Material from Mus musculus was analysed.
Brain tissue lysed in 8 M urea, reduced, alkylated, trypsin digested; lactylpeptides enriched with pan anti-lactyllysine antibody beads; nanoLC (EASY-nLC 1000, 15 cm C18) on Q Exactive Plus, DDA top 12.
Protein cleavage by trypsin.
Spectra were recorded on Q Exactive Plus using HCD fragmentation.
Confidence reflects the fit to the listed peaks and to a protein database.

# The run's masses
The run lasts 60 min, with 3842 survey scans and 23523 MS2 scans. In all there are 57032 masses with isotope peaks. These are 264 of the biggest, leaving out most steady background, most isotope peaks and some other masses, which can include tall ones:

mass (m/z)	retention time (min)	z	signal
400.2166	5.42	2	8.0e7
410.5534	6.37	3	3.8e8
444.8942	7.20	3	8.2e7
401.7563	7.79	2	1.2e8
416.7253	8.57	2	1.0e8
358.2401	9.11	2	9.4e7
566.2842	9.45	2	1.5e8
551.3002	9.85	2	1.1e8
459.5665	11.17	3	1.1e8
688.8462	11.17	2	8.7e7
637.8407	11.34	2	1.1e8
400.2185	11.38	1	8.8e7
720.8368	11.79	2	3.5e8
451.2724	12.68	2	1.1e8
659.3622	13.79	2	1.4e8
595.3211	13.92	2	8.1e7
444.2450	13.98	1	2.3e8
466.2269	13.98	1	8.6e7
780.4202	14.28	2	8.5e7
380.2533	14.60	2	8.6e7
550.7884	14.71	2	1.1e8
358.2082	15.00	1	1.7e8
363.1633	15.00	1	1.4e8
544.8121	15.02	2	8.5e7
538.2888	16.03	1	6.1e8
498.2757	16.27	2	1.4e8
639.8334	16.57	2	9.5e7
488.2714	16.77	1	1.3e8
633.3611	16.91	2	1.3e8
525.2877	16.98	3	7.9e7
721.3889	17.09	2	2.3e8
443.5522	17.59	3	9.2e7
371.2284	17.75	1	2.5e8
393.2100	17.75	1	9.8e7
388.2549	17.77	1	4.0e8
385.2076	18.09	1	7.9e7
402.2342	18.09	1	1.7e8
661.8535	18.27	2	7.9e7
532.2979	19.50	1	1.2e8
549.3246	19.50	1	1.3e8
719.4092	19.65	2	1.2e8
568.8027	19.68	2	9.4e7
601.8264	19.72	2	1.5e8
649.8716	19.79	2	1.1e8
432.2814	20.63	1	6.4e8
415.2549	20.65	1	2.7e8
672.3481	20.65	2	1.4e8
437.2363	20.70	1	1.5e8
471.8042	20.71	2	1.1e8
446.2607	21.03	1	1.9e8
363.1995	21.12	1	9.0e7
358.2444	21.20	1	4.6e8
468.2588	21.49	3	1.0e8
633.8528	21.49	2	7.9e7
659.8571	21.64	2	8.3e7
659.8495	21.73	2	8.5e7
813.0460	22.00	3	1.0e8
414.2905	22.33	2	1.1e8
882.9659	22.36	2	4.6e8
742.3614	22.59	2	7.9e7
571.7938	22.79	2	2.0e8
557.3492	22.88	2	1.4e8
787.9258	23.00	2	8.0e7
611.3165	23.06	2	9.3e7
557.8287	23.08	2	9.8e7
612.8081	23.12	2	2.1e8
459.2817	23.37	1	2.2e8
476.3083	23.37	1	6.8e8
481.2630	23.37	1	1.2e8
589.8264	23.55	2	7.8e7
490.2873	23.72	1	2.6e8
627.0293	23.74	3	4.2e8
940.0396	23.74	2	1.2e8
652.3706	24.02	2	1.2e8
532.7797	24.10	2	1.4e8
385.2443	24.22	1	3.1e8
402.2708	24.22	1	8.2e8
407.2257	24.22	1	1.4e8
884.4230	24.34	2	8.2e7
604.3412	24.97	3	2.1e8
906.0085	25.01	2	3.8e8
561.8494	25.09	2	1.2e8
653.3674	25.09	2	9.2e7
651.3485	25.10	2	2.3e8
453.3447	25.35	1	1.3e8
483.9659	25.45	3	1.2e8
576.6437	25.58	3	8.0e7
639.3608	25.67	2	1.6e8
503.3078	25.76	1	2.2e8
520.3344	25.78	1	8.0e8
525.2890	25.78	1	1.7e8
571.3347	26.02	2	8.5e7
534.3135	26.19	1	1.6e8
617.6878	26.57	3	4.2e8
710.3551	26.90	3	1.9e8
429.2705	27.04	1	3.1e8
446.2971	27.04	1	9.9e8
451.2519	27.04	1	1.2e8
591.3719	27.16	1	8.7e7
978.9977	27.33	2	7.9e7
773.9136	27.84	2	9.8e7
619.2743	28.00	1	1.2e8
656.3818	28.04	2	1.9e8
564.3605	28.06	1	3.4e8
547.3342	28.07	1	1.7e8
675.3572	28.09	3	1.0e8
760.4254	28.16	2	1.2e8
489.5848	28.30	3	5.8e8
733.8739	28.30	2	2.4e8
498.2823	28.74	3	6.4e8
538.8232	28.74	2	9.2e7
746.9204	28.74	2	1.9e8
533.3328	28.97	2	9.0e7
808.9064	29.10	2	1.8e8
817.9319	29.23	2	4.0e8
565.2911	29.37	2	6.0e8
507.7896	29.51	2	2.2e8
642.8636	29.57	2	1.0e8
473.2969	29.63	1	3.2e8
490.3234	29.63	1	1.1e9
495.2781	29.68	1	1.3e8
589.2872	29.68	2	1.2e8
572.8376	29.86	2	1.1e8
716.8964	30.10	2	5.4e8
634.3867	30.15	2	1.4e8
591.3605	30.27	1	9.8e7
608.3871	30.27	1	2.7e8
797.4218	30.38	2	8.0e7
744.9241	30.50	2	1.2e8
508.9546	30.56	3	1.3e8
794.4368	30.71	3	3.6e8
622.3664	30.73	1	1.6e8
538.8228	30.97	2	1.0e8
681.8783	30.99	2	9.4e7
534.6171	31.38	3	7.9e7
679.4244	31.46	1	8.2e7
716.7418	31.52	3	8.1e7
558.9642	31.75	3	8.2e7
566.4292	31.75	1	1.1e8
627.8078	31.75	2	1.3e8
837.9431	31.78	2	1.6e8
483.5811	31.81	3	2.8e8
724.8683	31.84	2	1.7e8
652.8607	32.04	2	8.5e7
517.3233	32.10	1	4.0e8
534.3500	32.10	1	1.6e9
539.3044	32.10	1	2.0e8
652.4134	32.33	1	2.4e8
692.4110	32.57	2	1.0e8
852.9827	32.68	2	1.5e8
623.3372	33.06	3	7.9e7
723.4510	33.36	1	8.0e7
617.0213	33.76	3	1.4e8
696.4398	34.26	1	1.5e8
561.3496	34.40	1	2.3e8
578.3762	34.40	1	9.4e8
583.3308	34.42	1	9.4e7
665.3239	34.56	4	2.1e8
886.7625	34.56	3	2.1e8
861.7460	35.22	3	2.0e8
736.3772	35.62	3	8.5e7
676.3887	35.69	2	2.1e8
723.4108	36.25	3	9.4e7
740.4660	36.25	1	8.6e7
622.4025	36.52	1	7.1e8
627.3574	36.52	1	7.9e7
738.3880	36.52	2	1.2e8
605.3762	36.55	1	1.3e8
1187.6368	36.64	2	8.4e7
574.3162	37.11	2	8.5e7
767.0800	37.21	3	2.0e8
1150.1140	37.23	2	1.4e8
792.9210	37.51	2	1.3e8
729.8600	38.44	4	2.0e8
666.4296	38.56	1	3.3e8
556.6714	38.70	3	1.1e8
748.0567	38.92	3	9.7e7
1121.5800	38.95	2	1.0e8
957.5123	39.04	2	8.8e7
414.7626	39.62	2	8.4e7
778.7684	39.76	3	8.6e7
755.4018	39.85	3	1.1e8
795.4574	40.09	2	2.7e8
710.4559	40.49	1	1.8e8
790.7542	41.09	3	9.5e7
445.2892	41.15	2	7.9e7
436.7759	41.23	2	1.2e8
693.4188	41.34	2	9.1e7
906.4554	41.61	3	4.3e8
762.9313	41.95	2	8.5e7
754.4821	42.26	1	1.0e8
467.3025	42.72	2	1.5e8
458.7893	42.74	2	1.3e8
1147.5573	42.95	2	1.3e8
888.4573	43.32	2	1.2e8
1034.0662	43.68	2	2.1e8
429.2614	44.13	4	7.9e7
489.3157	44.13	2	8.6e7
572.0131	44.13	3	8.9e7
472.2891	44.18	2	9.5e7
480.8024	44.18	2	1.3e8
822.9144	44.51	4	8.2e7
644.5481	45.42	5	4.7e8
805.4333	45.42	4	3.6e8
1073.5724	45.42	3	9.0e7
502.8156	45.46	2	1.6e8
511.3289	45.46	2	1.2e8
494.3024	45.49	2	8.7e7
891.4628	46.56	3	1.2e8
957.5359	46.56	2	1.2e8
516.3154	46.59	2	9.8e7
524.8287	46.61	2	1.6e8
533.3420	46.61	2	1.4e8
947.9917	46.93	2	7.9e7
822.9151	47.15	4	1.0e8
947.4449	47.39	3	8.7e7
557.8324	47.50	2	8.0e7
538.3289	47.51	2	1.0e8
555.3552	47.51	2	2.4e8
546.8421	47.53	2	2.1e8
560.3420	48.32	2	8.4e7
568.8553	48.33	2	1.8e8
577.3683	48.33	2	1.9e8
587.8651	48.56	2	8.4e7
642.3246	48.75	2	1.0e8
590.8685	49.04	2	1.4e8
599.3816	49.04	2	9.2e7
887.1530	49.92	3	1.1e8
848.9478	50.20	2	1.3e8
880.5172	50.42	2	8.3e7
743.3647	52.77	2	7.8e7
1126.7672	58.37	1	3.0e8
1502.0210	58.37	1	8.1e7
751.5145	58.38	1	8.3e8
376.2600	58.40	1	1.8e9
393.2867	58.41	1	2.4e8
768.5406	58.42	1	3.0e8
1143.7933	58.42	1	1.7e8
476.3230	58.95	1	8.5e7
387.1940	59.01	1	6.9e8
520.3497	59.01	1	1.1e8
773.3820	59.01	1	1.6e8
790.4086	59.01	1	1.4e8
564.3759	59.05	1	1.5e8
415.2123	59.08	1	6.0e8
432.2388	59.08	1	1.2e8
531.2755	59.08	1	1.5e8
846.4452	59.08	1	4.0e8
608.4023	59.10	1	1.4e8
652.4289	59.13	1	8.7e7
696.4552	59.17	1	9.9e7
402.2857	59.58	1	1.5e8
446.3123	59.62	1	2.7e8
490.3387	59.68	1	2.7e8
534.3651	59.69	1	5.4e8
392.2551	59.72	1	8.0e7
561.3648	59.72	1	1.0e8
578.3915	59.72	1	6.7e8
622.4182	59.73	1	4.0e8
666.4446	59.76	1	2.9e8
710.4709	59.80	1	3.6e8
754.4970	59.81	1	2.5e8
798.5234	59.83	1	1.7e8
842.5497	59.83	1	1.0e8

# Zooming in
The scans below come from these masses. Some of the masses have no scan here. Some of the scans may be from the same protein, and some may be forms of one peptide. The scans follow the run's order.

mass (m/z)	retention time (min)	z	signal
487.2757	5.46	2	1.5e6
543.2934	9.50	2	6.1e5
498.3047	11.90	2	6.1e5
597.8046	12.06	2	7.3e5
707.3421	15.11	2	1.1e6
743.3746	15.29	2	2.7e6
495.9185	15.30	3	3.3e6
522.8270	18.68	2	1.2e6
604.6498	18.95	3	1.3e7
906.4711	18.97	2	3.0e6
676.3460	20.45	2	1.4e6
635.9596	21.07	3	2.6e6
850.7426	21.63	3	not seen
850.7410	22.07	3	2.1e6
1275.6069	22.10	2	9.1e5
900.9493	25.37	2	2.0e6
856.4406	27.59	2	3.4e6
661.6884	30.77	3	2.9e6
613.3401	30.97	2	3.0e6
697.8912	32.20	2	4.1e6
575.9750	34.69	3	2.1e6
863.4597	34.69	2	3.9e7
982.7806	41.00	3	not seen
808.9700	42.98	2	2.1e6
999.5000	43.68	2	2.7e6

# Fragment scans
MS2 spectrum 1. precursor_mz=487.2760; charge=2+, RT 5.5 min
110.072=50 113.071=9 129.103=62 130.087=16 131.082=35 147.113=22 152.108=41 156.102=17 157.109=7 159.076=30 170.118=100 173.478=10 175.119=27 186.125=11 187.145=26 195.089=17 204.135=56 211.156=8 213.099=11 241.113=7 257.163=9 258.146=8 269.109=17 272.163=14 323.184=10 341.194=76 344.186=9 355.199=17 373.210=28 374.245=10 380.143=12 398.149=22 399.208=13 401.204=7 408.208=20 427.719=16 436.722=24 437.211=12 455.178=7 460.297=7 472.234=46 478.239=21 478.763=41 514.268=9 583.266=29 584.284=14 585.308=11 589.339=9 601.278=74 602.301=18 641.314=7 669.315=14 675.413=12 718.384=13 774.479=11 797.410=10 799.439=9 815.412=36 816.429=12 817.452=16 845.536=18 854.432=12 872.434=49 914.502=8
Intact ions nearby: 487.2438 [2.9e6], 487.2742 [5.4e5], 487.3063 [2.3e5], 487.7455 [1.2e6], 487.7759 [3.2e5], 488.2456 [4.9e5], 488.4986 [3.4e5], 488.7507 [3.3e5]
Peak identities: y1 +R = 175.119 | y3 +AK[+86.0368] = 460.297 | y4 +E = 589.339 | y5 +E = 718.384 | y6 +V = 817.452 | b4 = 514.268 | b5 +A = 585.308 | b6 +K[+86.0368] = 799.439 | y1-H2O = 157.109 | parent-NH3 2+ = 478.763
Possible peptides:
  RVEEAK[+86.0368]R 40%

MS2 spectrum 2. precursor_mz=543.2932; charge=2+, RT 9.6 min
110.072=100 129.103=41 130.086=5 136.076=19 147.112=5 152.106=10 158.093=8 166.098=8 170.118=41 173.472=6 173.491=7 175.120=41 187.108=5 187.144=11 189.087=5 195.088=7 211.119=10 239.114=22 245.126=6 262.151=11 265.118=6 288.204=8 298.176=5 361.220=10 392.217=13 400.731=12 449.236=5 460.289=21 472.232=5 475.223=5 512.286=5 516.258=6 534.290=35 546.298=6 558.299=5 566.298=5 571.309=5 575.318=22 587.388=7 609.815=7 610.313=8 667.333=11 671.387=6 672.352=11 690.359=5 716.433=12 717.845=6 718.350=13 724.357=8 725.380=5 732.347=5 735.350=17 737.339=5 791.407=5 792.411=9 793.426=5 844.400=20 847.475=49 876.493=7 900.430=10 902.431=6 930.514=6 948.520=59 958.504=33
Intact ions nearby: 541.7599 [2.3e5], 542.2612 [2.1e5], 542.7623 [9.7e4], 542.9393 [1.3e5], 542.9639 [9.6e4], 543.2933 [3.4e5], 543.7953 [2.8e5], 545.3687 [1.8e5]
Peak identities: y1 +R = 175.120 | y4 +K[+86.0368]VV = 587.388 | y5 +E = 716.433 | y6 +M = 847.475 | y7 +T = 948.520 | b2 +HT = 239.114 | y1-NH3 = 158.093 | y7-H2O = 930.514 | a2 = 211.119 | parent-H2O 2+ = 534.290 | internal-MEK[+86.0368] = 475.223 | immonium H = 110.072
Possible peptides:
  HTMEK[+86.0368]VVR 90%

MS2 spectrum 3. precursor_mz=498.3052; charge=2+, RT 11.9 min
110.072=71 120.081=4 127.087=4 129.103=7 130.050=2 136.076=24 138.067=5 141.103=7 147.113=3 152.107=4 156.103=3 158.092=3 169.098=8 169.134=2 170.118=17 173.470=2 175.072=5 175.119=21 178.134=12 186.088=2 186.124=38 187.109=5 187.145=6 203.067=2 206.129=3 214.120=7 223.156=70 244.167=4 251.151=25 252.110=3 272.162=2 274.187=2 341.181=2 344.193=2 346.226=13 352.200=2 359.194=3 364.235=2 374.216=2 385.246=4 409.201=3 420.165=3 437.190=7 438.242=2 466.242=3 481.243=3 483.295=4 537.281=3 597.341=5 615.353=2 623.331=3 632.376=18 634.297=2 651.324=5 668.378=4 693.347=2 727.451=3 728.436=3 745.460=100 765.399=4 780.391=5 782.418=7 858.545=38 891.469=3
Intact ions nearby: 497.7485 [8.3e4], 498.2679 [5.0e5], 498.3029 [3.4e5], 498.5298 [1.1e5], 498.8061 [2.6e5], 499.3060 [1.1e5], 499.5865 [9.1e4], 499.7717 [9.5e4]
Peak identities: y1 +R = 175.119 | y2 +V = 274.187 | y5 +GK[+86.0368]S = 632.376 | y6 +L = 745.460 | y7 +I = 858.545 | b2 +HI = 251.151 | b3 +L = 364.235 | y1-NH3 = 158.092 | y3-NH3 = 344.193 | y5-NH3 = 615.353 | y6-H2O = 727.451 | y6-NH3 = 728.436 | b3-H2O = 346.226 | a2 = 223.156 | internal-SV-H2O = 169.098 | internal-SV = 187.109 | internal-GK[+86.0368]-CO = 244.167 | internal-GK[+86.0368] = 272.162 | internal-GK[+86.0368]S-H2O = 341.181 | internal-GK[+86.0368]S = 359.194 | internal-LGK[+86.0368] = 385.246 | immonium H = 110.072
Possible peptides:
  HILGK[+86.0368]SVR 90%

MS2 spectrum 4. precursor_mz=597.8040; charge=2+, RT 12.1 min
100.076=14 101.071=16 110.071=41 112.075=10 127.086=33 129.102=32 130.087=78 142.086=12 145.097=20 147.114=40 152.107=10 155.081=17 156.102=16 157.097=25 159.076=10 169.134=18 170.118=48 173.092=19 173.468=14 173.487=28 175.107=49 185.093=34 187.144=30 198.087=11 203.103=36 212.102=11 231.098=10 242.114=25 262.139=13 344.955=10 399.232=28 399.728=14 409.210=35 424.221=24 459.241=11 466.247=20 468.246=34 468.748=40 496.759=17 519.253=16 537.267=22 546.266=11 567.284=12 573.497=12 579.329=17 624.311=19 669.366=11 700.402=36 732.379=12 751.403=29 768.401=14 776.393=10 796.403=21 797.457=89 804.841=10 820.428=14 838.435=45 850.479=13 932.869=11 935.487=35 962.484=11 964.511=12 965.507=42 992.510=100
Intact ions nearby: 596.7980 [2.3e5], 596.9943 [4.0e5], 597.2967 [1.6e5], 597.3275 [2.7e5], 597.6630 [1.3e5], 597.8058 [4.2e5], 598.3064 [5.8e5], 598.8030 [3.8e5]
Peak identities: y1 +K = 147.114 | y2 +D = 262.139 | y3 +F = 409.210 | y4 +Q = 537.267 | y5 +K[+86.0368] = 751.403 | y6 +S = 838.435 | y7 +P = 935.487 | y7 2+ = 468.246 | y8 +G = 992.510 | y8 2+ = 496.759 | b2 +TT = 203.103 | y1-H2O = 129.102 | y1-NH3 = 130.087 | y4-H2O = 519.253 | y6-H2O = 820.428 | y7-H2O 2+ = 459.241 | b2-H2O = 185.093 | b3-H2O = 242.114 | b7-H2O = 768.401 | a2 = 175.107 | internal-GP-CO = 127.086 | internal-GP = 155.081 | internal-TG = 159.076 | immonium Q = 101.071 | y7 2+ 13C = 468.748
Possible peptides:
  TTGPSK[+86.0368]QFDK 90%

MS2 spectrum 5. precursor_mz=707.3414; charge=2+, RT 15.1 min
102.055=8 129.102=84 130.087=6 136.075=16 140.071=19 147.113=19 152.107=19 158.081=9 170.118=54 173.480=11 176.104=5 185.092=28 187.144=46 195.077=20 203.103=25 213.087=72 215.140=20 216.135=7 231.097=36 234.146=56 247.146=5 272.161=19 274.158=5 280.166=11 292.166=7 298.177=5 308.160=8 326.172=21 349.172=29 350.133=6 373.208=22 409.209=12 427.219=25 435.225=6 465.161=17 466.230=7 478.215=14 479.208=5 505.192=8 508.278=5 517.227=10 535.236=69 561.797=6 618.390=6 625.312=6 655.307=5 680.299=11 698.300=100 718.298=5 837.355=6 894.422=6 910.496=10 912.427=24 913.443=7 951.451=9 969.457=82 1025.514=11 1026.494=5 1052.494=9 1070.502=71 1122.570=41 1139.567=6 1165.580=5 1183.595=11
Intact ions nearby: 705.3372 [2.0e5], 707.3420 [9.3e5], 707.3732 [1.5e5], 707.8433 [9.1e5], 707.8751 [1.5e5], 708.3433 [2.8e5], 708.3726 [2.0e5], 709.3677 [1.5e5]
Peak identities: y1 +K = 147.113 | y2 +S = 234.146 | y3 +D = 349.172 | y4 +E = 478.215 | y5 +G = 535.236 | y6 +Y = 698.300 | y7 +K[+86.0368] = 912.427 | y8 +G = 969.457 | y9 +T = 1070.502 | y10 +L = 1183.595 | b2 +ET = 231.097 | y1-H2O = 129.102 | y1-NH3 = 130.087 | y2-H2O = 216.135 | y5-H2O = 517.227 | y7-H2O = 894.422 | y8-H2O = 951.451 | y9-H2O = 1052.494 | y10-H2O = 1165.580 | b2-H2O = 213.087 | b3-H2O = 326.172 | b4-H2O = 427.219 | a1 = 102.055 | a2 = 203.103 | internal-TL-CO = 187.144 | internal-TL = 215.140 | internal-GK[+86.0368] = 272.161 | internal-YGE = 350.133 | internal-TGK[+86.0368] = 373.208 | internal-GK[+86.0368]Y = 435.225 | internal-YGED = 465.161 | immonium Y = 136.075
Possible peptides:
  ETLTGK[+86.0368]YGEDSK 90%

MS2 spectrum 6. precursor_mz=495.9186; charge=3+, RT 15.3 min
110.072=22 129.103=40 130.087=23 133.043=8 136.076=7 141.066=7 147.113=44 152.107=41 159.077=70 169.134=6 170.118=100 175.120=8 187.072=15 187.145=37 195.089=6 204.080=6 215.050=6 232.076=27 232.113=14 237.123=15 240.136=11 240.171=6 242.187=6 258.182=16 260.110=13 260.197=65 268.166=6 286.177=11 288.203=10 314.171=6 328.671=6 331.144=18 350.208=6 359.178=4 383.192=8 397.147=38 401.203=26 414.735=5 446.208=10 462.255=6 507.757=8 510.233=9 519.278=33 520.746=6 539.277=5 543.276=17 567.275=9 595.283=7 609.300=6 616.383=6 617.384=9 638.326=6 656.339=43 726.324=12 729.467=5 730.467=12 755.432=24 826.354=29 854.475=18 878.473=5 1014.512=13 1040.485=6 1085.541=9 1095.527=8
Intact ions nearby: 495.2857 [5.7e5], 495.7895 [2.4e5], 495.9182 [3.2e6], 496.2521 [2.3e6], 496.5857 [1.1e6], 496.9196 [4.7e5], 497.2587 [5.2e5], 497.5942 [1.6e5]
Peak identities: y1 +K = 147.113 | y2 +L = 260.197 | y4 +SD = 462.255 | y5 +G = 519.278 | y6 +H = 656.339 | y6 2+ = 328.671 | y8 +VV = 854.475 | y9 +C[+57.0215] = 1014.512 | y9 2+ = 507.757 | y10 +A = 1085.541 | y10 2+ = 543.276 | b2 +DA = 187.072 | b3 +K[+86.0368] = 401.203 | y1-H2O = 129.103 | y1-NH3 = 130.087 | y2-H2O = 242.187 | y6-H2O = 638.326 | b3-H2O = 383.192 | a2 = 159.077 | internal-AC[+57.0215]V = 331.144 | internal-C[+57.0215]VV = 359.178 | internal-HGSD = 397.147 | internal-K[+86.0368]AC[+57.0215] = 446.208 | immonium H = 110.072 | immonium C(cam) = 133.043
Possible peptides:
  DAK[+86.0368]AC[+57.0215]VVHGSDLK 90%

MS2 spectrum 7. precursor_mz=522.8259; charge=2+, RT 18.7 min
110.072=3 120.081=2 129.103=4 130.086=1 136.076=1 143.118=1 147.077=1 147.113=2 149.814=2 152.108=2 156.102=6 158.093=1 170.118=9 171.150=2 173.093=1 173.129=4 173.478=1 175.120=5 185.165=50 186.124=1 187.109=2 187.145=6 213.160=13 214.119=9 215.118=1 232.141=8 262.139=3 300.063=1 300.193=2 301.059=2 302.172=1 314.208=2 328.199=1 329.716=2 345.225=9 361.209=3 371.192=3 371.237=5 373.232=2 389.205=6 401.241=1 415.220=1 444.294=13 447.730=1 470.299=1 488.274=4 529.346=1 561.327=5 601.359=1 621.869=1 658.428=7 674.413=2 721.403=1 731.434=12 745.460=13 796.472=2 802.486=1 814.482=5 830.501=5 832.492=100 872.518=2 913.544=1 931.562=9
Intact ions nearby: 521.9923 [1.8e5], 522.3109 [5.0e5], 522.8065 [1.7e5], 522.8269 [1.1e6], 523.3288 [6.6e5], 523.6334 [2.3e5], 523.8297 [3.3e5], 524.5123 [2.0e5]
Peak identities: y1 +R = 175.120 | y2 +G = 232.141 | y3 +I = 345.225 | y4 +V = 444.294 | y5 +K[+86.0368] = 658.428 | y5 2+ = 329.716 | y6 +S = 745.460 | y6 2+ = 373.232 | y7 +S = 832.492 | y8 +V = 931.562 | b2 +LV = 213.160 | b3 +S = 300.193 | b5 +SK[+86.0368] = 601.359 | y1-NH3 = 158.093 | y3-NH3 = 328.199 | y7-H2O = 814.482 | y8-H2O = 913.544 | a2 = 185.165 | internal-VS = 187.109 | internal-SK[+86.0368] = 302.172 | internal-K[+86.0368]V = 314.208 | internal-SSK[+86.0368]-H2O = 371.192 | internal-SSK[+86.0368] = 389.205 | internal-SK[+86.0368]V = 401.241 | internal-VSSK[+86.0368] = 488.274
Possible peptides:
  LVSSK[+86.0368]VIGR 90%

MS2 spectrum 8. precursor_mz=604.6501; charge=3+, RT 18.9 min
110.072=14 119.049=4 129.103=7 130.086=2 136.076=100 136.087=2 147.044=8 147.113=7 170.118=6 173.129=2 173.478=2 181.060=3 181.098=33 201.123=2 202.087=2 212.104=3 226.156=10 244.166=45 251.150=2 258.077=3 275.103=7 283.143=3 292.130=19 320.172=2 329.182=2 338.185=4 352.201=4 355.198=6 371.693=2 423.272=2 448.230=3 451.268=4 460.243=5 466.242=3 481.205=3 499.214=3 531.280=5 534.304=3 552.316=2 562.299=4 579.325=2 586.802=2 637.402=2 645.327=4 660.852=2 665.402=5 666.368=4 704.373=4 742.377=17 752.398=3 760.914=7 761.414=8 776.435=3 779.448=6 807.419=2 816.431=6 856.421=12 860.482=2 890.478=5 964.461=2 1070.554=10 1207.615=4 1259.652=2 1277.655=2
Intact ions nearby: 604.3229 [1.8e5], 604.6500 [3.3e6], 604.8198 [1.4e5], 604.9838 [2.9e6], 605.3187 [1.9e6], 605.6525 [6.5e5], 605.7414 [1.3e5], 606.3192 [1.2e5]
Peak identities: y1 +K = 147.113 | y2 +P = 244.166 | y4 +SE = 460.243 | y5 +A = 531.280 | y6 +N = 645.327 | y8 +NP = 856.421 | y10 +HK[+86.0368] = 1207.615 | y11 2+ +I = 660.852 | y12 2+ +S = 704.373 | y13 2+ +L = 760.914 | b2 +YQ = 292.130 | b6 2+ = 371.693 | b8 +K[+86.0368]N = 1070.554 | y1-H2O = 129.103 | y1-NH3 = 130.086 | y2-H2O = 226.156 | y3-H2O = 355.198 | y13-NH3 2+ = 752.398 | y14-NH3 2+ = 816.431 | b2-NH3 = 275.103 | internal-LS-CO = 173.129 | internal-LS = 201.123 | internal-NP = 212.104 | internal-IH = 251.150 | internal-PNA = 283.143 | internal-SIH-H2O = 320.172 | internal-K[+86.0368]N = 329.182 | internal-SIH = 338.185 | internal-HK[+86.0368] = 352.201 | internal-LSIH = 451.268 | internal-HK[+86.0368]N = 466.242 | internal-PNASE = 499.214 | internal-SIHK[+86.0368] = 552.316 | internal-IHK[+86.0368]N = 579.325 | immonium H = 110.072 | immonium Y = 136.076 | y13 2+ 13C = 761.414
Possible peptides:
  YQLSIHK[+86.0368]NPNASEPK 90%

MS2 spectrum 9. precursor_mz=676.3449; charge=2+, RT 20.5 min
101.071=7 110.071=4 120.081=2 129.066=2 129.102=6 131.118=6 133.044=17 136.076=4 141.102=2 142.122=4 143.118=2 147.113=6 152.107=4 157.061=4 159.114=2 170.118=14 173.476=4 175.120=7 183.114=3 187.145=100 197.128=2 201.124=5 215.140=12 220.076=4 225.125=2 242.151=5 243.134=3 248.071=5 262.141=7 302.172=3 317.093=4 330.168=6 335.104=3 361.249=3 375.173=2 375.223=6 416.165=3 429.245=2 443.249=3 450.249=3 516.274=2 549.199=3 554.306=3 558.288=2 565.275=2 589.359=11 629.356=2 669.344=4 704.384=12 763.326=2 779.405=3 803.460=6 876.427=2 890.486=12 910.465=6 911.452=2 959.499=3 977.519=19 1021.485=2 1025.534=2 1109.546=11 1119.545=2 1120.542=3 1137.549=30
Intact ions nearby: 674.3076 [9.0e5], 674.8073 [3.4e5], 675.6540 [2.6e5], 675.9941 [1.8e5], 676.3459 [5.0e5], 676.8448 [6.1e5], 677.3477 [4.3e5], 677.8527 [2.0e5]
Peak identities: y1 +K = 147.113 | y2 +D = 262.141 | y3 +L = 375.223 | y4 +K[+86.0368] = 589.359 | y5 +D = 704.384 | y6 +V = 803.460 | y7 +S = 890.486 | y8 +S = 977.519 | y9 +C[+57.0215] = 1137.549 | b2 +TI = 215.140 | b3 +C[+57.0215] = 375.173 | b7 = 763.326 | y1-H2O = 129.102 | y8-H2O = 959.499 | y9-H2O = 1119.545 | b2-H2O = 197.128 | a2 = 187.145 | internal-C[+57.0215]S-CO = 220.076 | internal-C[+57.0215]S = 248.071 | internal-DK[+86.0368]-CO = 302.172 | internal-C[+57.0215]SS-H2O = 317.093 | internal-DK[+86.0368] = 330.168 | internal-C[+57.0215]SS = 335.104 | internal-DK[+86.0368]L = 443.249 | immonium C(cam) = 133.044
Possible peptides:
  TIC[+57.0215]SSVDK[+86.0368]LDK 90%

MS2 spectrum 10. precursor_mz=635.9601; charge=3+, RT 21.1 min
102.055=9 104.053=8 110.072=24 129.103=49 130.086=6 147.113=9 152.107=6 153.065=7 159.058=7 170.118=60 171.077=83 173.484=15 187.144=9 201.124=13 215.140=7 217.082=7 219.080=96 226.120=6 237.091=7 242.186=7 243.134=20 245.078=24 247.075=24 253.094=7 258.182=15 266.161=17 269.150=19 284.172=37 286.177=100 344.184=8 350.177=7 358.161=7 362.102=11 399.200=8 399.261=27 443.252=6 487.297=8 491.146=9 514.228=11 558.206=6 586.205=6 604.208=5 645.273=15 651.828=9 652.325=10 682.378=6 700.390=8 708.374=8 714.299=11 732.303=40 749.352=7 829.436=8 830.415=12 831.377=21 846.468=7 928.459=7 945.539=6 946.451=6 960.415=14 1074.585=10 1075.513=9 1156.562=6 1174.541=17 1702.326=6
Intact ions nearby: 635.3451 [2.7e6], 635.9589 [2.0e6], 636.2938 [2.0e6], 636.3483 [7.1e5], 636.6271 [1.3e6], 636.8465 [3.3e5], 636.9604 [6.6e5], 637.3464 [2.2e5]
Peak identities: y1 +K = 147.113 | y2 +H = 284.172 | y3 +D = 399.200 | y4 +D = 514.228 | y5 +M = 645.273 | y6 +S = 732.303 | y7 +V = 831.377 | y8 +E = 960.415 | y9 +K[+86.0368] = 1174.541 | y10 2+ +K = 651.828 | y11 2+ +L = 708.374 | y13 2+ +DE = 830.415 | b2 +DM = 247.075 | b3 +D = 362.102 | b4 +E = 491.146 | b7 +LKK[+86.0368] = 946.451 | b8 +E = 1075.513 | y1-H2O = 129.103 | y1-NH3 = 130.086 | y2-H2O = 266.161 | b6-H2O = 714.299 | b7-H2O = 928.459 | b9-H2O = 1156.562 | a2 = 219.080 | internal-DEL = 358.161 | internal-K[+86.0368]EV = 443.252 | immonium E = 102.055 | immonium M = 104.053 | immonium H = 110.072 | y10 2+ 13C = 652.325
Possible peptides:
  DMDELKK[+86.0368]EVSMDDHK 90%

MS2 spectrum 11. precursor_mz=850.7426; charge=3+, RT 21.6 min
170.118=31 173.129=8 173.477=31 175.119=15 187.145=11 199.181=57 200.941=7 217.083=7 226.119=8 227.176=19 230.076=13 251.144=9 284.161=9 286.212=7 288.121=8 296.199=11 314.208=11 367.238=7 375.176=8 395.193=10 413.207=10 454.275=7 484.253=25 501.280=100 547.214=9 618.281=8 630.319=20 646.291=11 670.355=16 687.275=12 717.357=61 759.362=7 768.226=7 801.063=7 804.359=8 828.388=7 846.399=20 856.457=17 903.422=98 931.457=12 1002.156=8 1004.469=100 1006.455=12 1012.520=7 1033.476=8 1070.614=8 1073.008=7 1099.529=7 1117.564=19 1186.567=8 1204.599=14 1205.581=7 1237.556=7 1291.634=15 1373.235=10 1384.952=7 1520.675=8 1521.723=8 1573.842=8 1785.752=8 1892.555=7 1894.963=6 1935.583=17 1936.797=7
Peak identities: y1 +R = 175.119 | y4 +PQT = 501.280 | y4 2+ = 251.144 | y5 +E = 630.319 | y6 +S = 717.357 | y7 +E = 846.399 | y8 +G = 903.422 | y9 +T = 1004.469 | y10 +L = 1117.564 | y11 +S = 1204.599 | y12 +S = 1291.634 | y14 +DN = 1520.675 | b2 +II = 227.176 | b3 +S = 314.208 | b8 = 931.457 | y4-NH3 = 484.253 | y7-H2O = 828.388 | y10-H2O = 1099.529 | y11-H2O = 1186.567 | b3-H2O = 296.199 | b4-H2O = 367.238 | b9-H2O = 1012.520 | a2 = 199.181 | a3 = 286.212 | internal-ES = 217.083 | internal-PQ = 226.119 | internal-DN = 230.076 | internal-TGE = 288.121
Possible peptides:
  IISAN[+0.9840]GC[+57.0215]K[+86.0368]VDNSSLTGESEPQTR 90%

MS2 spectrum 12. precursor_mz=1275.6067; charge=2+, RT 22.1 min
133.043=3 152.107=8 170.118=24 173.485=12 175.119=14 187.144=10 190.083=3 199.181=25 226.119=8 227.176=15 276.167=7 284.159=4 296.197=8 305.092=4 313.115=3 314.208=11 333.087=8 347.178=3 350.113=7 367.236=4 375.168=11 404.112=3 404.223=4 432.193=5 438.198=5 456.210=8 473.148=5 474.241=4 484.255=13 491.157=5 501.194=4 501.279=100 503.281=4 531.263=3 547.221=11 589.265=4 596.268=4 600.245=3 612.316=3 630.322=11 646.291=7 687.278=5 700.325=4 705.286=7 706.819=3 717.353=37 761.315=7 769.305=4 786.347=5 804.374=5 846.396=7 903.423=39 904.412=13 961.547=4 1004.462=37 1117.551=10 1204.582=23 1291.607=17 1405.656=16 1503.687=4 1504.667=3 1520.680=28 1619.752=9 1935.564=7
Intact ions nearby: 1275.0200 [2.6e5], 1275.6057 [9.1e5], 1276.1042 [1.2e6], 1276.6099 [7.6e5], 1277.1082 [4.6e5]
The same neutral mass as scan 11, in a different charge state and at about the same time. The peaks in common include that scan's y6, y7, y8, y9, y10, y11, y12 and y14.
Peak identities: y1 +R = 175.119 | y2 +T = 276.167 | y3 +Q = 404.223 | y4 +P = 501.279 | y5 +E = 630.322 | y6 +S = 717.353 | y7 +E = 846.396 | y8 +G = 903.423 | y9 +T = 1004.462 | y10 +L = 1117.551 | y11 +S = 1204.582 | y12 +S = 1291.607 | y13 +N = 1405.656 | y14 +D = 1520.680 | y15 +V = 1619.752 | b2 +II = 227.176 | b3 +S = 314.208 | y4-NH3 = 484.255 | y5-H2O = 612.316 | y6-NH3 = 700.325 | b3-H2O = 296.197 | b4-H2O = 367.236 | a2 = 199.181 | internal-PQ = 226.119 | internal-N[+0.9840]GC[+57.0215] = 333.087 | internal-C[+57.0215]K[+86.0368]-CO = 347.178 | internal-C[+57.0215]K[+86.0368] = 375.168 | internal-GC[+57.0215]K[+86.0368] = 432.193 | internal-EPQT = 456.210 | internal-C[+57.0215]K[+86.0368]V = 474.241 | internal-GC[+57.0215]K[+86.0368]V = 531.263 | internal-N[+0.9840]GC[+57.0215]K[+86.0368] = 547.221 | internal-C[+57.0215]K[+86.0368]VD = 589.265 | immonium C(cam) = 133.043
Possible peptides:
  IISAN[+0.9840]GC[+57.0215]K[+86.0368]VDNSSLTGESEPQTR 90%

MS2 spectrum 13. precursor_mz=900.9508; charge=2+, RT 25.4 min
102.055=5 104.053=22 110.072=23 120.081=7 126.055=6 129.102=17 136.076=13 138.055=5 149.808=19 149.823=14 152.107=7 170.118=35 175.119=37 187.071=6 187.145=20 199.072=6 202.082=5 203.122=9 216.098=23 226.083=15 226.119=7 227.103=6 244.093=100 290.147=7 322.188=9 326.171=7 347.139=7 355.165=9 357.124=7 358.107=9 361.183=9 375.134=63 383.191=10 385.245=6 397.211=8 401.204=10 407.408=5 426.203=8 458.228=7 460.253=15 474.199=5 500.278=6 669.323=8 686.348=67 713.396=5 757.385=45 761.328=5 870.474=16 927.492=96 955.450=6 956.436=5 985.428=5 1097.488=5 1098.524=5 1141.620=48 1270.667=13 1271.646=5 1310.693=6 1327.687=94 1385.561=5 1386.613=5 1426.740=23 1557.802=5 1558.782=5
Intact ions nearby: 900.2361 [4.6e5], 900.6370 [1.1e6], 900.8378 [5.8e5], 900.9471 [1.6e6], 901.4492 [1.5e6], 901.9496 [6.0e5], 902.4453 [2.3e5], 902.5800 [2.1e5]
Peak identities: y1 +R = 175.119 | y2 +D = 290.147 | y3 +A = 361.183 | y4 +V = 460.253 | y6 +PE = 686.348 | y7 +A = 757.385 | y8 +L = 870.474 | y9 +G = 927.492 | y10 +K[+86.0368] = 1141.620 | y11 +E = 1270.667 | y12 +G = 1327.687 | y14 +MV = 1557.802 | b2 +NE = 244.093 | b3 +M = 375.134 | b4 +V = 474.199 | y6-NH3 = 669.323 | b2-H2O = 226.083 | b3-H2O = 357.124 | b3-NH3 = 358.107 | b10-NH3 = 1098.524 | a2 = 216.098 | a3 = 347.139 | internal-GE = 187.071 | internal-PE = 227.103 | internal-PEV = 326.171 | internal-GEK[+86.0368]-H2O = 383.191 | internal-K[+86.0368]GL = 385.245 | internal-APEV = 397.211 | internal-GEK[+86.0368] = 401.204 | internal-GEK[+86.0368]G = 458.228 | immonium E = 102.055 | immonium M = 104.053
Possible peptides:
  NEMVGEK[+86.0368]GLAPEVADR 90%

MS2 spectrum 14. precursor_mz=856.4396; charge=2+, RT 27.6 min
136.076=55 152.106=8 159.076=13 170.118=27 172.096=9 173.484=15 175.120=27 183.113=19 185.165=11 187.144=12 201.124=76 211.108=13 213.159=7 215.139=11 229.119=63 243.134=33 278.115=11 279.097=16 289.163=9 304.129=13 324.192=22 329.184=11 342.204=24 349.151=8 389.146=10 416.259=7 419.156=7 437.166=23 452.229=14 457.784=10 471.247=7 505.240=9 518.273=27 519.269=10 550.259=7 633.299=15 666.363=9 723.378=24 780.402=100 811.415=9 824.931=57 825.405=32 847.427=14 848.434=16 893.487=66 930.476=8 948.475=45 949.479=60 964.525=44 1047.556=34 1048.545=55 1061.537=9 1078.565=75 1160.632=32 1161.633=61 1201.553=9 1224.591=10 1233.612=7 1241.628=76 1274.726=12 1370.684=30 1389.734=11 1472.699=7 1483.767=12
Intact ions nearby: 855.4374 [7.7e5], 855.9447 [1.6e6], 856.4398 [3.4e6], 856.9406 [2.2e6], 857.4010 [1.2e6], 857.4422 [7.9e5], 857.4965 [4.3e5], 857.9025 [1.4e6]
Peak identities: y1 +R = 175.120 | y2 +N = 289.163 | y3 +Y = 452.229 | y4 +K[+86.0368] = 666.363 | y5 +G = 723.378 | y6 +G = 780.402 | y7 +L = 893.487 | y8 +A = 964.525 | y9 +N = 1078.565 | y10 +Y = 1241.628 | y11 +E = 1370.684 | y12 +L = 1483.767 | b2 +EV = 229.119 | b3 +L = 342.204 | b4 +E = 471.247 | y9-NH3 = 1061.537 | y10-NH3 = 1224.591 | b2-H2O = 211.108 | b3-H2O = 324.192 | a2 = 201.124 | parent-H2O 2+ = 847.427 | internal-VL-CO = 185.165 | internal-VL = 213.159 | internal-LE-CO = 215.139 | internal-LE = 243.134 | internal-YN = 278.115 | internal-GGK[+86.0368] = 329.184 | internal-YNA = 349.151 | immonium Y = 136.076
Possible peptides:
  EVLEYNALGGK[+86.0368]YNR 90%

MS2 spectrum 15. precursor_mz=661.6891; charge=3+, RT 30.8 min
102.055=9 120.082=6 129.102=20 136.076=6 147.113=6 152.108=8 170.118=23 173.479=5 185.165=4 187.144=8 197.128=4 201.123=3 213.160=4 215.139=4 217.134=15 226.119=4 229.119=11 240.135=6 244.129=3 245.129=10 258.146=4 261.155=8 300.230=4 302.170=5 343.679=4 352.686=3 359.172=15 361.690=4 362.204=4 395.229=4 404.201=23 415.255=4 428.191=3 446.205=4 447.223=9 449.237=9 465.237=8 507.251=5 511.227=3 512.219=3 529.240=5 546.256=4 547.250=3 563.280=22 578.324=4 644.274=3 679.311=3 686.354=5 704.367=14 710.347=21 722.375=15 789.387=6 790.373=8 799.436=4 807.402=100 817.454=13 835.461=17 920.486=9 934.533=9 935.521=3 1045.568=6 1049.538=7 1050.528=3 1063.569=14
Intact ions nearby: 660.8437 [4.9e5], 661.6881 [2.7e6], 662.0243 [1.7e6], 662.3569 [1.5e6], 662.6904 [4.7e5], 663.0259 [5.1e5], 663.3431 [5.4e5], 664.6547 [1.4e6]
Peak identities: y1 +K = 147.113 | y2 +N = 261.155 | y3 +T = 362.204 | y4 +S = 449.237 | y5 +N = 563.280 | y6 +F = 710.347 | y7 +P = 807.402 | y7 2+ = 404.201 | y8 +I = 920.486 | y9 +E = 1049.538 | b2 +EK = 258.146 | b5 +YSK[+86.0368] = 722.375 | b5 2+ = 361.690 | b6 +I = 835.461 | b7 +V = 934.533 | b8 +E = 1063.569 | y1-H2O = 129.102 | y2-NH3 = 244.129 | y5-NH3 = 546.256 | y7-H2O = 789.387 | y7-NH3 = 790.373 | b2-H2O = 240.135 | b5-H2O = 704.367 | b5-H2O 2+ = 352.686 | b6-H2O = 817.454 | b8-H2O = 1045.568 | a1 = 102.055 | internal-IV-CO = 185.165 | internal-VE-CO = 201.123 | internal-IV = 213.160 | internal-PF-CO = 217.134 | internal-VE = 229.119 | internal-PF = 245.129 | internal-SK[+86.0368] = 302.170 | internal-PFN = 359.172 | internal-SK[+86.0368]I = 415.255 | internal-PFNS = 446.205 | internal-YSK[+86.0368]-H2O = 447.223 | internal-YSK[+86.0368] = 465.237 | internal-PFNST = 547.250 | internal-YSK[+86.0368]I = 578.324 | immonium F = 120.082 | immonium Y = 136.076
Possible peptides:
  EKYSK[+86.0368]IVEIPFNSTNK 90%

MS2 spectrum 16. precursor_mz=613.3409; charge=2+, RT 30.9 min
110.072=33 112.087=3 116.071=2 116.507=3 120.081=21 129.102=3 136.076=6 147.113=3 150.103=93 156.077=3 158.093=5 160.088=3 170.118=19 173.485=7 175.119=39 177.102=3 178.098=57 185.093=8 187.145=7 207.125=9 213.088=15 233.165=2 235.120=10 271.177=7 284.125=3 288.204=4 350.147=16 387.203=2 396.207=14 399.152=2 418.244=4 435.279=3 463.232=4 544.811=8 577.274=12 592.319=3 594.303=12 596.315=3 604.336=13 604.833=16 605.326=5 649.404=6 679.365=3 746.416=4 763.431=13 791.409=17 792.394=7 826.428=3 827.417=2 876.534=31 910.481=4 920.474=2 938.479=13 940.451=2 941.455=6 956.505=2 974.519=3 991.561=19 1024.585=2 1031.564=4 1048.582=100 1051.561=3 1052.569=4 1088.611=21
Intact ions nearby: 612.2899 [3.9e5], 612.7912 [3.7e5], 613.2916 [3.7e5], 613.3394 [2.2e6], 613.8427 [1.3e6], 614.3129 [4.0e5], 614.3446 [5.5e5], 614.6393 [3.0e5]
Peak identities: no assignments
Possible peptides: no reliable match

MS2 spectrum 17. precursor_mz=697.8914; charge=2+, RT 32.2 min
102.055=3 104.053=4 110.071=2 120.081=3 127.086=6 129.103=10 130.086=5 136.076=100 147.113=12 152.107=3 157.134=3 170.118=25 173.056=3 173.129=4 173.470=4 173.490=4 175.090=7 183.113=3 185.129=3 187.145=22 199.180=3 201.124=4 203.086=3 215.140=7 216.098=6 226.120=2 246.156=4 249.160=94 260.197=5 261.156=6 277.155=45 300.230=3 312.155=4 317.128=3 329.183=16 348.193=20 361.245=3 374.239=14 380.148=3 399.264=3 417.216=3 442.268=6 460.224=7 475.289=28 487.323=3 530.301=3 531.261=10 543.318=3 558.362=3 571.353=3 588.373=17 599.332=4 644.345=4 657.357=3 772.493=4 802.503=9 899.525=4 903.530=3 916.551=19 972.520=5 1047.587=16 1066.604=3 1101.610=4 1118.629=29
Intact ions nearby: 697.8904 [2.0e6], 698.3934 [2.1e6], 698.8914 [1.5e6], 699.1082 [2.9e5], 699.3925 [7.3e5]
Peak identities: y1 +K = 147.113 | y2 +I = 260.197 | y3 +N = 374.239 | y4 +T = 475.289 | y5 +L = 588.373 | y6 +K[+86.0368] = 802.503 | y7 +N = 916.551 | y8 +M = 1047.587 | y9 +A = 1118.629 | b2 +YL = 277.155 | b3 +A = 348.193 | y1-H2O = 129.103 | y1-NH3 = 130.086 | y5-NH3 = 571.353 | y7-NH3 = 899.525 | y9-NH3 = 1101.610 | a2 = 249.160 | internal-LA-CO = 157.134 | internal-AM-CO = 175.090 | internal-LA = 185.129 | internal-LT-CO = 187.145 | internal-AM = 203.086 | internal-LT = 215.140 | internal-TN = 216.098 | internal-AMN = 317.128 | internal-NK[+86.0368] = 329.183 | internal-NK[+86.0368]L = 442.268 | internal-MNK[+86.0368] = 460.224 | internal-AMNK[+86.0368] = 531.261 | internal-NK[+86.0368]LT = 543.318 | immonium M = 104.053 | immonium Y = 136.076
Possible peptides:
  YLAMNK[+86.0368]LTNIK 90%

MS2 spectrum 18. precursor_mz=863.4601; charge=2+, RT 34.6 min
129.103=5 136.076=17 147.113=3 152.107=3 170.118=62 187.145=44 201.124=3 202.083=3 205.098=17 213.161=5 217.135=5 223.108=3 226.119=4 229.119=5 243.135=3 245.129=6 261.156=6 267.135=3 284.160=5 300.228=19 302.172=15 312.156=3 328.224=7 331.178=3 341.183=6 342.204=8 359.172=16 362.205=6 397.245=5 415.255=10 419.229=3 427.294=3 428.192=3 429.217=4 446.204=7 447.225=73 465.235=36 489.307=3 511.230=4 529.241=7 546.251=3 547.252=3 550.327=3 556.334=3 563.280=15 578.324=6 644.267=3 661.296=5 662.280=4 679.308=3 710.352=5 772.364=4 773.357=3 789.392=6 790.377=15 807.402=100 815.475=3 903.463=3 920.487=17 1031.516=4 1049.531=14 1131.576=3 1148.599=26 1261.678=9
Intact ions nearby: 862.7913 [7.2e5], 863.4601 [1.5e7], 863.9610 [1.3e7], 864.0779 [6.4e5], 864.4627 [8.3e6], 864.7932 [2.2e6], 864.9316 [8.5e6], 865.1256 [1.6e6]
Against scan 15, the neutral mass is about 257.14 Da lighter. Shared peaks include that scan's y1, y2, y3, y5, y6, y7, y8 and y9. Shifted by that mass: that scan's b5 to 465.235 (b3 here), b6 to 578.324 (b4 here).
Peak identities: y1 +K = 147.113 | y2 +N = 261.156 | y3 +T = 362.205 | y5 +NS = 563.280 | y6 +F = 710.352 | y7 +P = 807.402 | y8 +I = 920.487 | y9 +E = 1049.531 | y10 +V = 1148.599 | y11 +I = 1261.678 | b3 +YSK[+86.0368] = 465.235 | b4 +I = 578.324 | y1-H2O = 129.103 | y5-NH3 = 546.251 | y7-NH3 = 790.377 | y8-NH3 = 903.463 | y9-H2O = 1031.516 | y10-NH3 = 1131.576 | b3-H2O = 447.225 | a2 = 223.108 | a4 = 550.327 | internal-VE-CO = 201.124 | internal-NS = 202.083 | internal-IV = 213.161 | internal-PF-CO = 217.135 | internal-VE = 229.119 | internal-EI = 243.135 | internal-PF = 245.129 | internal-SK[+86.0368]-H2O = 284.160 | internal-K[+86.0368]I-CO = 300.228 | internal-SK[+86.0368] = 302.172 | internal-K[+86.0368]I = 328.224 | internal-IVE = 342.204 | internal-PFN = 359.172 | internal-SK[+86.0368]I-H2O = 397.245 | internal-SK[+86.0368]I = 415.255 | internal-K[+86.0368]IV = 427.294 | internal-PFNS = 446.204 | internal-PFNST = 547.252 | internal-K[+86.0368]IVE = 556.334 | internal-PFNSTN = 661.296 | immonium Y = 136.076
Possible peptides:
  YSK[+86.0368]IVEIPFNSTNK 90%

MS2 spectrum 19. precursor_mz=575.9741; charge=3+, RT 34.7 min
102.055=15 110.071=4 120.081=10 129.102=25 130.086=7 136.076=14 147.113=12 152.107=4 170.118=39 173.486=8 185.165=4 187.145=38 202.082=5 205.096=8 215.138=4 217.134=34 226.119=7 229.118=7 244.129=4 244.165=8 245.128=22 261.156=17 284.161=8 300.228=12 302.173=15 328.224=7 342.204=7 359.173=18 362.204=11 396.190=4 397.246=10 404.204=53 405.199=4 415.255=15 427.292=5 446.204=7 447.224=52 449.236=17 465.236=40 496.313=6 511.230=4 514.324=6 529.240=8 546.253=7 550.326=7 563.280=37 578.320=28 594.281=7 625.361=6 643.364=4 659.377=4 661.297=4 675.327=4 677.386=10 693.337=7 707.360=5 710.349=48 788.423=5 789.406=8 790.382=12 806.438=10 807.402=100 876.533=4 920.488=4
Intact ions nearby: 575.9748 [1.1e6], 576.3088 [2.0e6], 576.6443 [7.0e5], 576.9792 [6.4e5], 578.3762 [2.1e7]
Same neutral mass as scan 18, at another charge and at about the same time. The peaks in common include that scan's b4, y1, y2, y3, y5, y6, y7 and y8.
Peak identities: y1 +K = 147.113 | y2 +N = 261.156 | y3 +T = 362.204 | y4 +S = 449.236 | y5 +N = 563.280 | y6 +F = 710.349 | y7 +P = 807.402 | y7 2+ = 404.204 | y8 +I = 920.488 | b3 +YSK[+86.0368] = 465.236 | b4 +I = 578.320 | b5 +V = 677.386 | b6 +E = 806.438 | y1-H2O = 129.102 | y1-NH3 = 130.086 | y2-NH3 = 244.129 | y5-NH3 = 546.253 | y7-NH3 = 790.382 | b3-H2O = 447.224 | b5-H2O = 659.377 | b6-H2O = 788.423 | b6-NH3 = 789.406 | a4 = 550.326 | internal-NS = 202.082 | internal-PF-CO = 217.134 | internal-VE = 229.118 | internal-PF = 245.128 | internal-SK[+86.0368]-H2O = 284.161 | internal-K[+86.0368]I-CO = 300.228 | internal-SK[+86.0368] = 302.173 | internal-K[+86.0368]I = 328.224 | internal-IVE = 342.204 | internal-PFN = 359.173 | internal-SK[+86.0368]I-H2O = 397.246 | internal-SK[+86.0368]I = 415.255 | internal-K[+86.0368]IV = 427.292 | internal-PFNS = 446.204 | internal-SK[+86.0368]IV = 514.324 | internal-PFNSTN = 661.297 | immonium E = 102.055 | immonium F = 120.081 | immonium Y = 136.076
Possible peptides:
  YSK[+86.0368]IVEIPFNSTNK 90%

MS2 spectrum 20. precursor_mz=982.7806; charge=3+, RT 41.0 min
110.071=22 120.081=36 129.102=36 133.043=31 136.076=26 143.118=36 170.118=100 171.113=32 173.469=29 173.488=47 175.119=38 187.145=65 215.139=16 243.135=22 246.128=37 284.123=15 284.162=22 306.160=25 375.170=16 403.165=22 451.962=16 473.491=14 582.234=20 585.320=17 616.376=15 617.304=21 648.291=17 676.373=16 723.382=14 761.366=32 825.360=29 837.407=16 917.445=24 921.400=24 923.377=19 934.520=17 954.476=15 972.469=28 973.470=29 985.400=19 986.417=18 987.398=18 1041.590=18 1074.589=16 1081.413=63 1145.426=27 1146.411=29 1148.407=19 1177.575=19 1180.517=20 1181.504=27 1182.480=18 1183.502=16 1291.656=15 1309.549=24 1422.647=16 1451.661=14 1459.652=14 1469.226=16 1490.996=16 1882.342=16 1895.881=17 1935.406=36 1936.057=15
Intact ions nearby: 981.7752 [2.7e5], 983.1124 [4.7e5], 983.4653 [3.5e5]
Peak identities: y1 +R = 175.119 | y2 +M = 306.160 | y4 +M[+15.9949]E = 582.234 | y7 +GSV = 825.360 | y8 +C[+57.0215] = 985.400 | y9 +C[+57.0215] = 1145.426 | b2 +AV = 171.113 | b11 = 972.469 | y7-CH4SO = 761.366 | y8-CH4SO = 921.400 | a2 = 143.118 | immonium C(cam) = 133.043 | b11 13C = 973.470
Possible peptides:
  AVAGDASESALLK[+86.0368]C[+57.0215]IEVC[+57.0215]C[+57.0215]GSVM[+15.9949]EMR at M+1 40%

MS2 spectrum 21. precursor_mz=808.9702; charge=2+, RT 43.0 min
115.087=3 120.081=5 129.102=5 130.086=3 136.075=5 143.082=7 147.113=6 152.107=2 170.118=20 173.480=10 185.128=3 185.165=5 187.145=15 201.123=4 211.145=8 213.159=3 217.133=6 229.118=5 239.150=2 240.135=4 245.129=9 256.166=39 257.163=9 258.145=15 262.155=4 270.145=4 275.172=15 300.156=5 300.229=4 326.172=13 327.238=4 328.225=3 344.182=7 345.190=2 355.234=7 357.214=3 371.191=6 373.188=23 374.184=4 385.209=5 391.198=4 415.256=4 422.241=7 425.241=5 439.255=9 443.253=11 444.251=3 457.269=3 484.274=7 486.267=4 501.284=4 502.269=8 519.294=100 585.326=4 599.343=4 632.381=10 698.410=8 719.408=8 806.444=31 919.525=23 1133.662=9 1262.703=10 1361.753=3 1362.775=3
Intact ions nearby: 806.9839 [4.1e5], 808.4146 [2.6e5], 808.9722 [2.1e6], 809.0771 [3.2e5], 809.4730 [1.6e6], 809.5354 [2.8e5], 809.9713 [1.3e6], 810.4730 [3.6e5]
Peak identities: y1 +K = 147.113 | y2 +Q = 275.172 | y3 +F = 422.241 | y4 +P = 519.294 | y5 +L = 632.381 | y6 +S = 719.408 | y7 +S = 806.444 | y8 +L = 919.525 | y9 +K[+86.0368] = 1133.662 | y10 +E = 1262.703 | b2 +AA = 143.082 | b3 +I = 256.166 | b4 +V = 355.234 | b5 +E = 484.274 | b6 +K[+86.0368] = 698.410 | y1-H2O = 129.102 | y1-NH3 = 130.086 | y2-H2O = 257.163 | y2-NH3 = 258.145 | y4-H2O = 501.284 | y4-NH3 = 502.269 | a2 = 115.087 | a4 = 327.238 | internal-AI = 185.128 | internal-IV-CO = 185.165 | internal-LS = 201.123 | internal-LP = 211.145 | internal-IV = 213.159 | internal-PF-CO = 217.133 | internal-VE = 229.118 | internal-PF = 245.129 | internal-K[+86.0368]L-CO = 300.229 | internal-EK[+86.0368]-H2O = 326.172 | internal-K[+86.0368]L = 328.225 | internal-EK[+86.0368] = 344.182 | internal-PFQ = 373.188 | internal-SSLP = 385.209 | internal-K[+86.0368]LS = 415.256 | internal-VEK[+86.0368]-H2O = 425.241 | internal-EK[+86.0368]L-H2O = 439.255 | internal-VEK[+86.0368] = 443.253 | internal-EK[+86.0368]L = 457.269 | immonium F = 120.081
Possible peptides:
  AAIVEK[+86.0368]LSSLPFQK 90%

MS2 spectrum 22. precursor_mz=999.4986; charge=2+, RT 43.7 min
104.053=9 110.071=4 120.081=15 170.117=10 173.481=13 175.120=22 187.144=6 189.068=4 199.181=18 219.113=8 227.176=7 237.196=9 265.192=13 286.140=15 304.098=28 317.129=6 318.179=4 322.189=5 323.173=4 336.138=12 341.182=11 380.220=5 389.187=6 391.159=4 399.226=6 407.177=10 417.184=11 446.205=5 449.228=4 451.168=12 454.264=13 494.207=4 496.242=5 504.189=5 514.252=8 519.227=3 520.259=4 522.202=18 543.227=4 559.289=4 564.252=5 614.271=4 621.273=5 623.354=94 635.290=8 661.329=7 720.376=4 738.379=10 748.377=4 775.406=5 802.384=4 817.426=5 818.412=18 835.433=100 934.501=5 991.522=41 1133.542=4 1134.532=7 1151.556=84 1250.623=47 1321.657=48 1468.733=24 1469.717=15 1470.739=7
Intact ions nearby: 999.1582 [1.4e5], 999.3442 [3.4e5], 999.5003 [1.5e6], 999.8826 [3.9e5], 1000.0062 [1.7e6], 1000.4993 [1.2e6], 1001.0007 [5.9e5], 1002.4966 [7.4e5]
Peak identities: y1 +R = 175.120 | y2 +F = 322.189 | y4 +SK[+86.0368] = 623.354 | y5 +D = 738.379 | y6 +P = 835.433 | y7 +V = 934.501 | y8 +G = 991.522 | y9 +C[+57.0215] = 1151.556 | y10 +V = 1250.623 | y11 +A = 1321.657 | y11 2+ = 661.329 | y12 +F = 1468.733 | b2 +IL = 227.176 | b4 +DG = 399.226 | b7 +MFA = 748.377 | y5-H2O = 720.376 | y6-H2O = 817.426 | y6-NH3 = 818.412 | y9-H2O = 1133.542 | y9-NH3 = 1134.532 | a2 = 199.181 | internal-GM = 189.068 | internal-FA = 219.113 | internal-LDG = 286.140 | internal-DGM = 304.098 | internal-VC[+57.0215]G = 317.129 | internal-FAV = 318.179 | internal-GMF = 336.138 | internal-GMFA = 407.177 | internal-LDGM = 417.184 | internal-DGMF = 451.168 | internal-PDSK[+86.0368] = 514.252 | immonium M = 104.053 | immonium F = 120.081
Possible peptides:
  ILDGMFAVC[+57.0215]GVPDSK[+86.0368]FR 90%

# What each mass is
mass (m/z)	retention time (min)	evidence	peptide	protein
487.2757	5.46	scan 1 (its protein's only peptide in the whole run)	RVEEAK[+86.0368]R (only a guess)	Arglu1, if the peptide is right (rests on one peptide)
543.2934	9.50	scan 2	HTMEK[+86.0368]VVR	Huwe1
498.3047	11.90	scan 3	HILGK[+86.0368]SVR	Huwe1
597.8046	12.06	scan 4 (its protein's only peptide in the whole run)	TTGPSK[+86.0368]QFDK	Cldn10 (rests on one peptide)
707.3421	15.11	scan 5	ETLTGK[+86.0368]YGEDSK	Hars1
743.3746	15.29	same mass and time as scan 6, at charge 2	DAK[+86.0368]AC[+57.0215]VVHGSDLK	Atp1a1
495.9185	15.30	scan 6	DAK[+86.0368]AC[+57.0215]VVHGSDLK	Atp1a1
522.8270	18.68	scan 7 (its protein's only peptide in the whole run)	LVSSK[+86.0368]VIGR	Nf1 (rests on one peptide)
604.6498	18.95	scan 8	YQLSIHK[+86.0368]NPNASEPK	Atp1a1
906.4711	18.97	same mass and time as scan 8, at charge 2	YQLSIHK[+86.0368]NPNASEPK	Atp1a1
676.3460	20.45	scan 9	TIC[+57.0215]SSVDK[+86.0368]LDK	Hars1
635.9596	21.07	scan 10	DMDELKK[+86.0368]EVSMDDHK	Atp1a1
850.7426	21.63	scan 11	IISAN[+0.9840]GC[+57.0215]K[+86.0368]VDNSSLTGESEPQTR	Atp1a1
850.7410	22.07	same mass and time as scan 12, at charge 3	IISAN[+0.9840]GC[+57.0215]K[+86.0368]VDNSSLTGESEPQTR	Atp1a1
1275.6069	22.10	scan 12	IISAN[+0.9840]GC[+57.0215]K[+86.0368]VDNSSLTGESEPQTR	Atp1a1
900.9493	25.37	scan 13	NEMVGEK[+86.0368]GLAPEVADR	Hars1
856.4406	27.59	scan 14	EVLEYNALGGK[+86.0368]YNR	Fdps
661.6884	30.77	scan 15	EKYSK[+86.0368]IVEIPFNSTNK	Atp1a1
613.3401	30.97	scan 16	unlabelled	-
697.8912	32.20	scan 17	YLAMNK[+86.0368]LTNIK	Hars1
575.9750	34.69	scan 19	YSK[+86.0368]IVEIPFNSTNK	Atp1a1
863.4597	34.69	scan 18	YSK[+86.0368]IVEIPFNSTNK	Atp1a1
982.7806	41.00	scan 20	AVAGDASESALLK[+86.0368]C[+57.0215]IEVC[+57.0215]C[+57.0215]GSVM[+15.9949]EMR at M+1 (only a guess)	Atp1a1, if the peptide is right
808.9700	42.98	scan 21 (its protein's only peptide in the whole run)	AAIVEK[+86.0368]LSSLPFQK	Nutf2 (rests on one peptide)
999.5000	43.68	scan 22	ILDGMFAVC[+57.0215]GVPDSK[+86.0368]FR	Hars1

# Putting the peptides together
- Scans 2 and 3: 2 peptides of E3 ubiquitin-protein ligase HUWE1 (Huwe1, Q7TMY8). These scans cover residues 1836-1843 and 4138-4145 of its 4377 residues.
- Scans 5, 9, 13, 17 and 22: 5 peptides of Histidine--tRNA ligase, cytoplasmic (Hars1, Q61035). These scans cover residues 101-112, 138-148, 216-243 and 251-266 of its 509 residues.
- Scans 6, 8, 10, 11, 12, 15, 18 and 19: 6 peptides of Sodium/potassium-transporting ATPase subunit alpha-1 (Atp1a1, Q8VDN2). These scans cover residues 31-45, 205-227, 472-502 and 659-671 of its 1023 residues. Scan 20 may belong here too.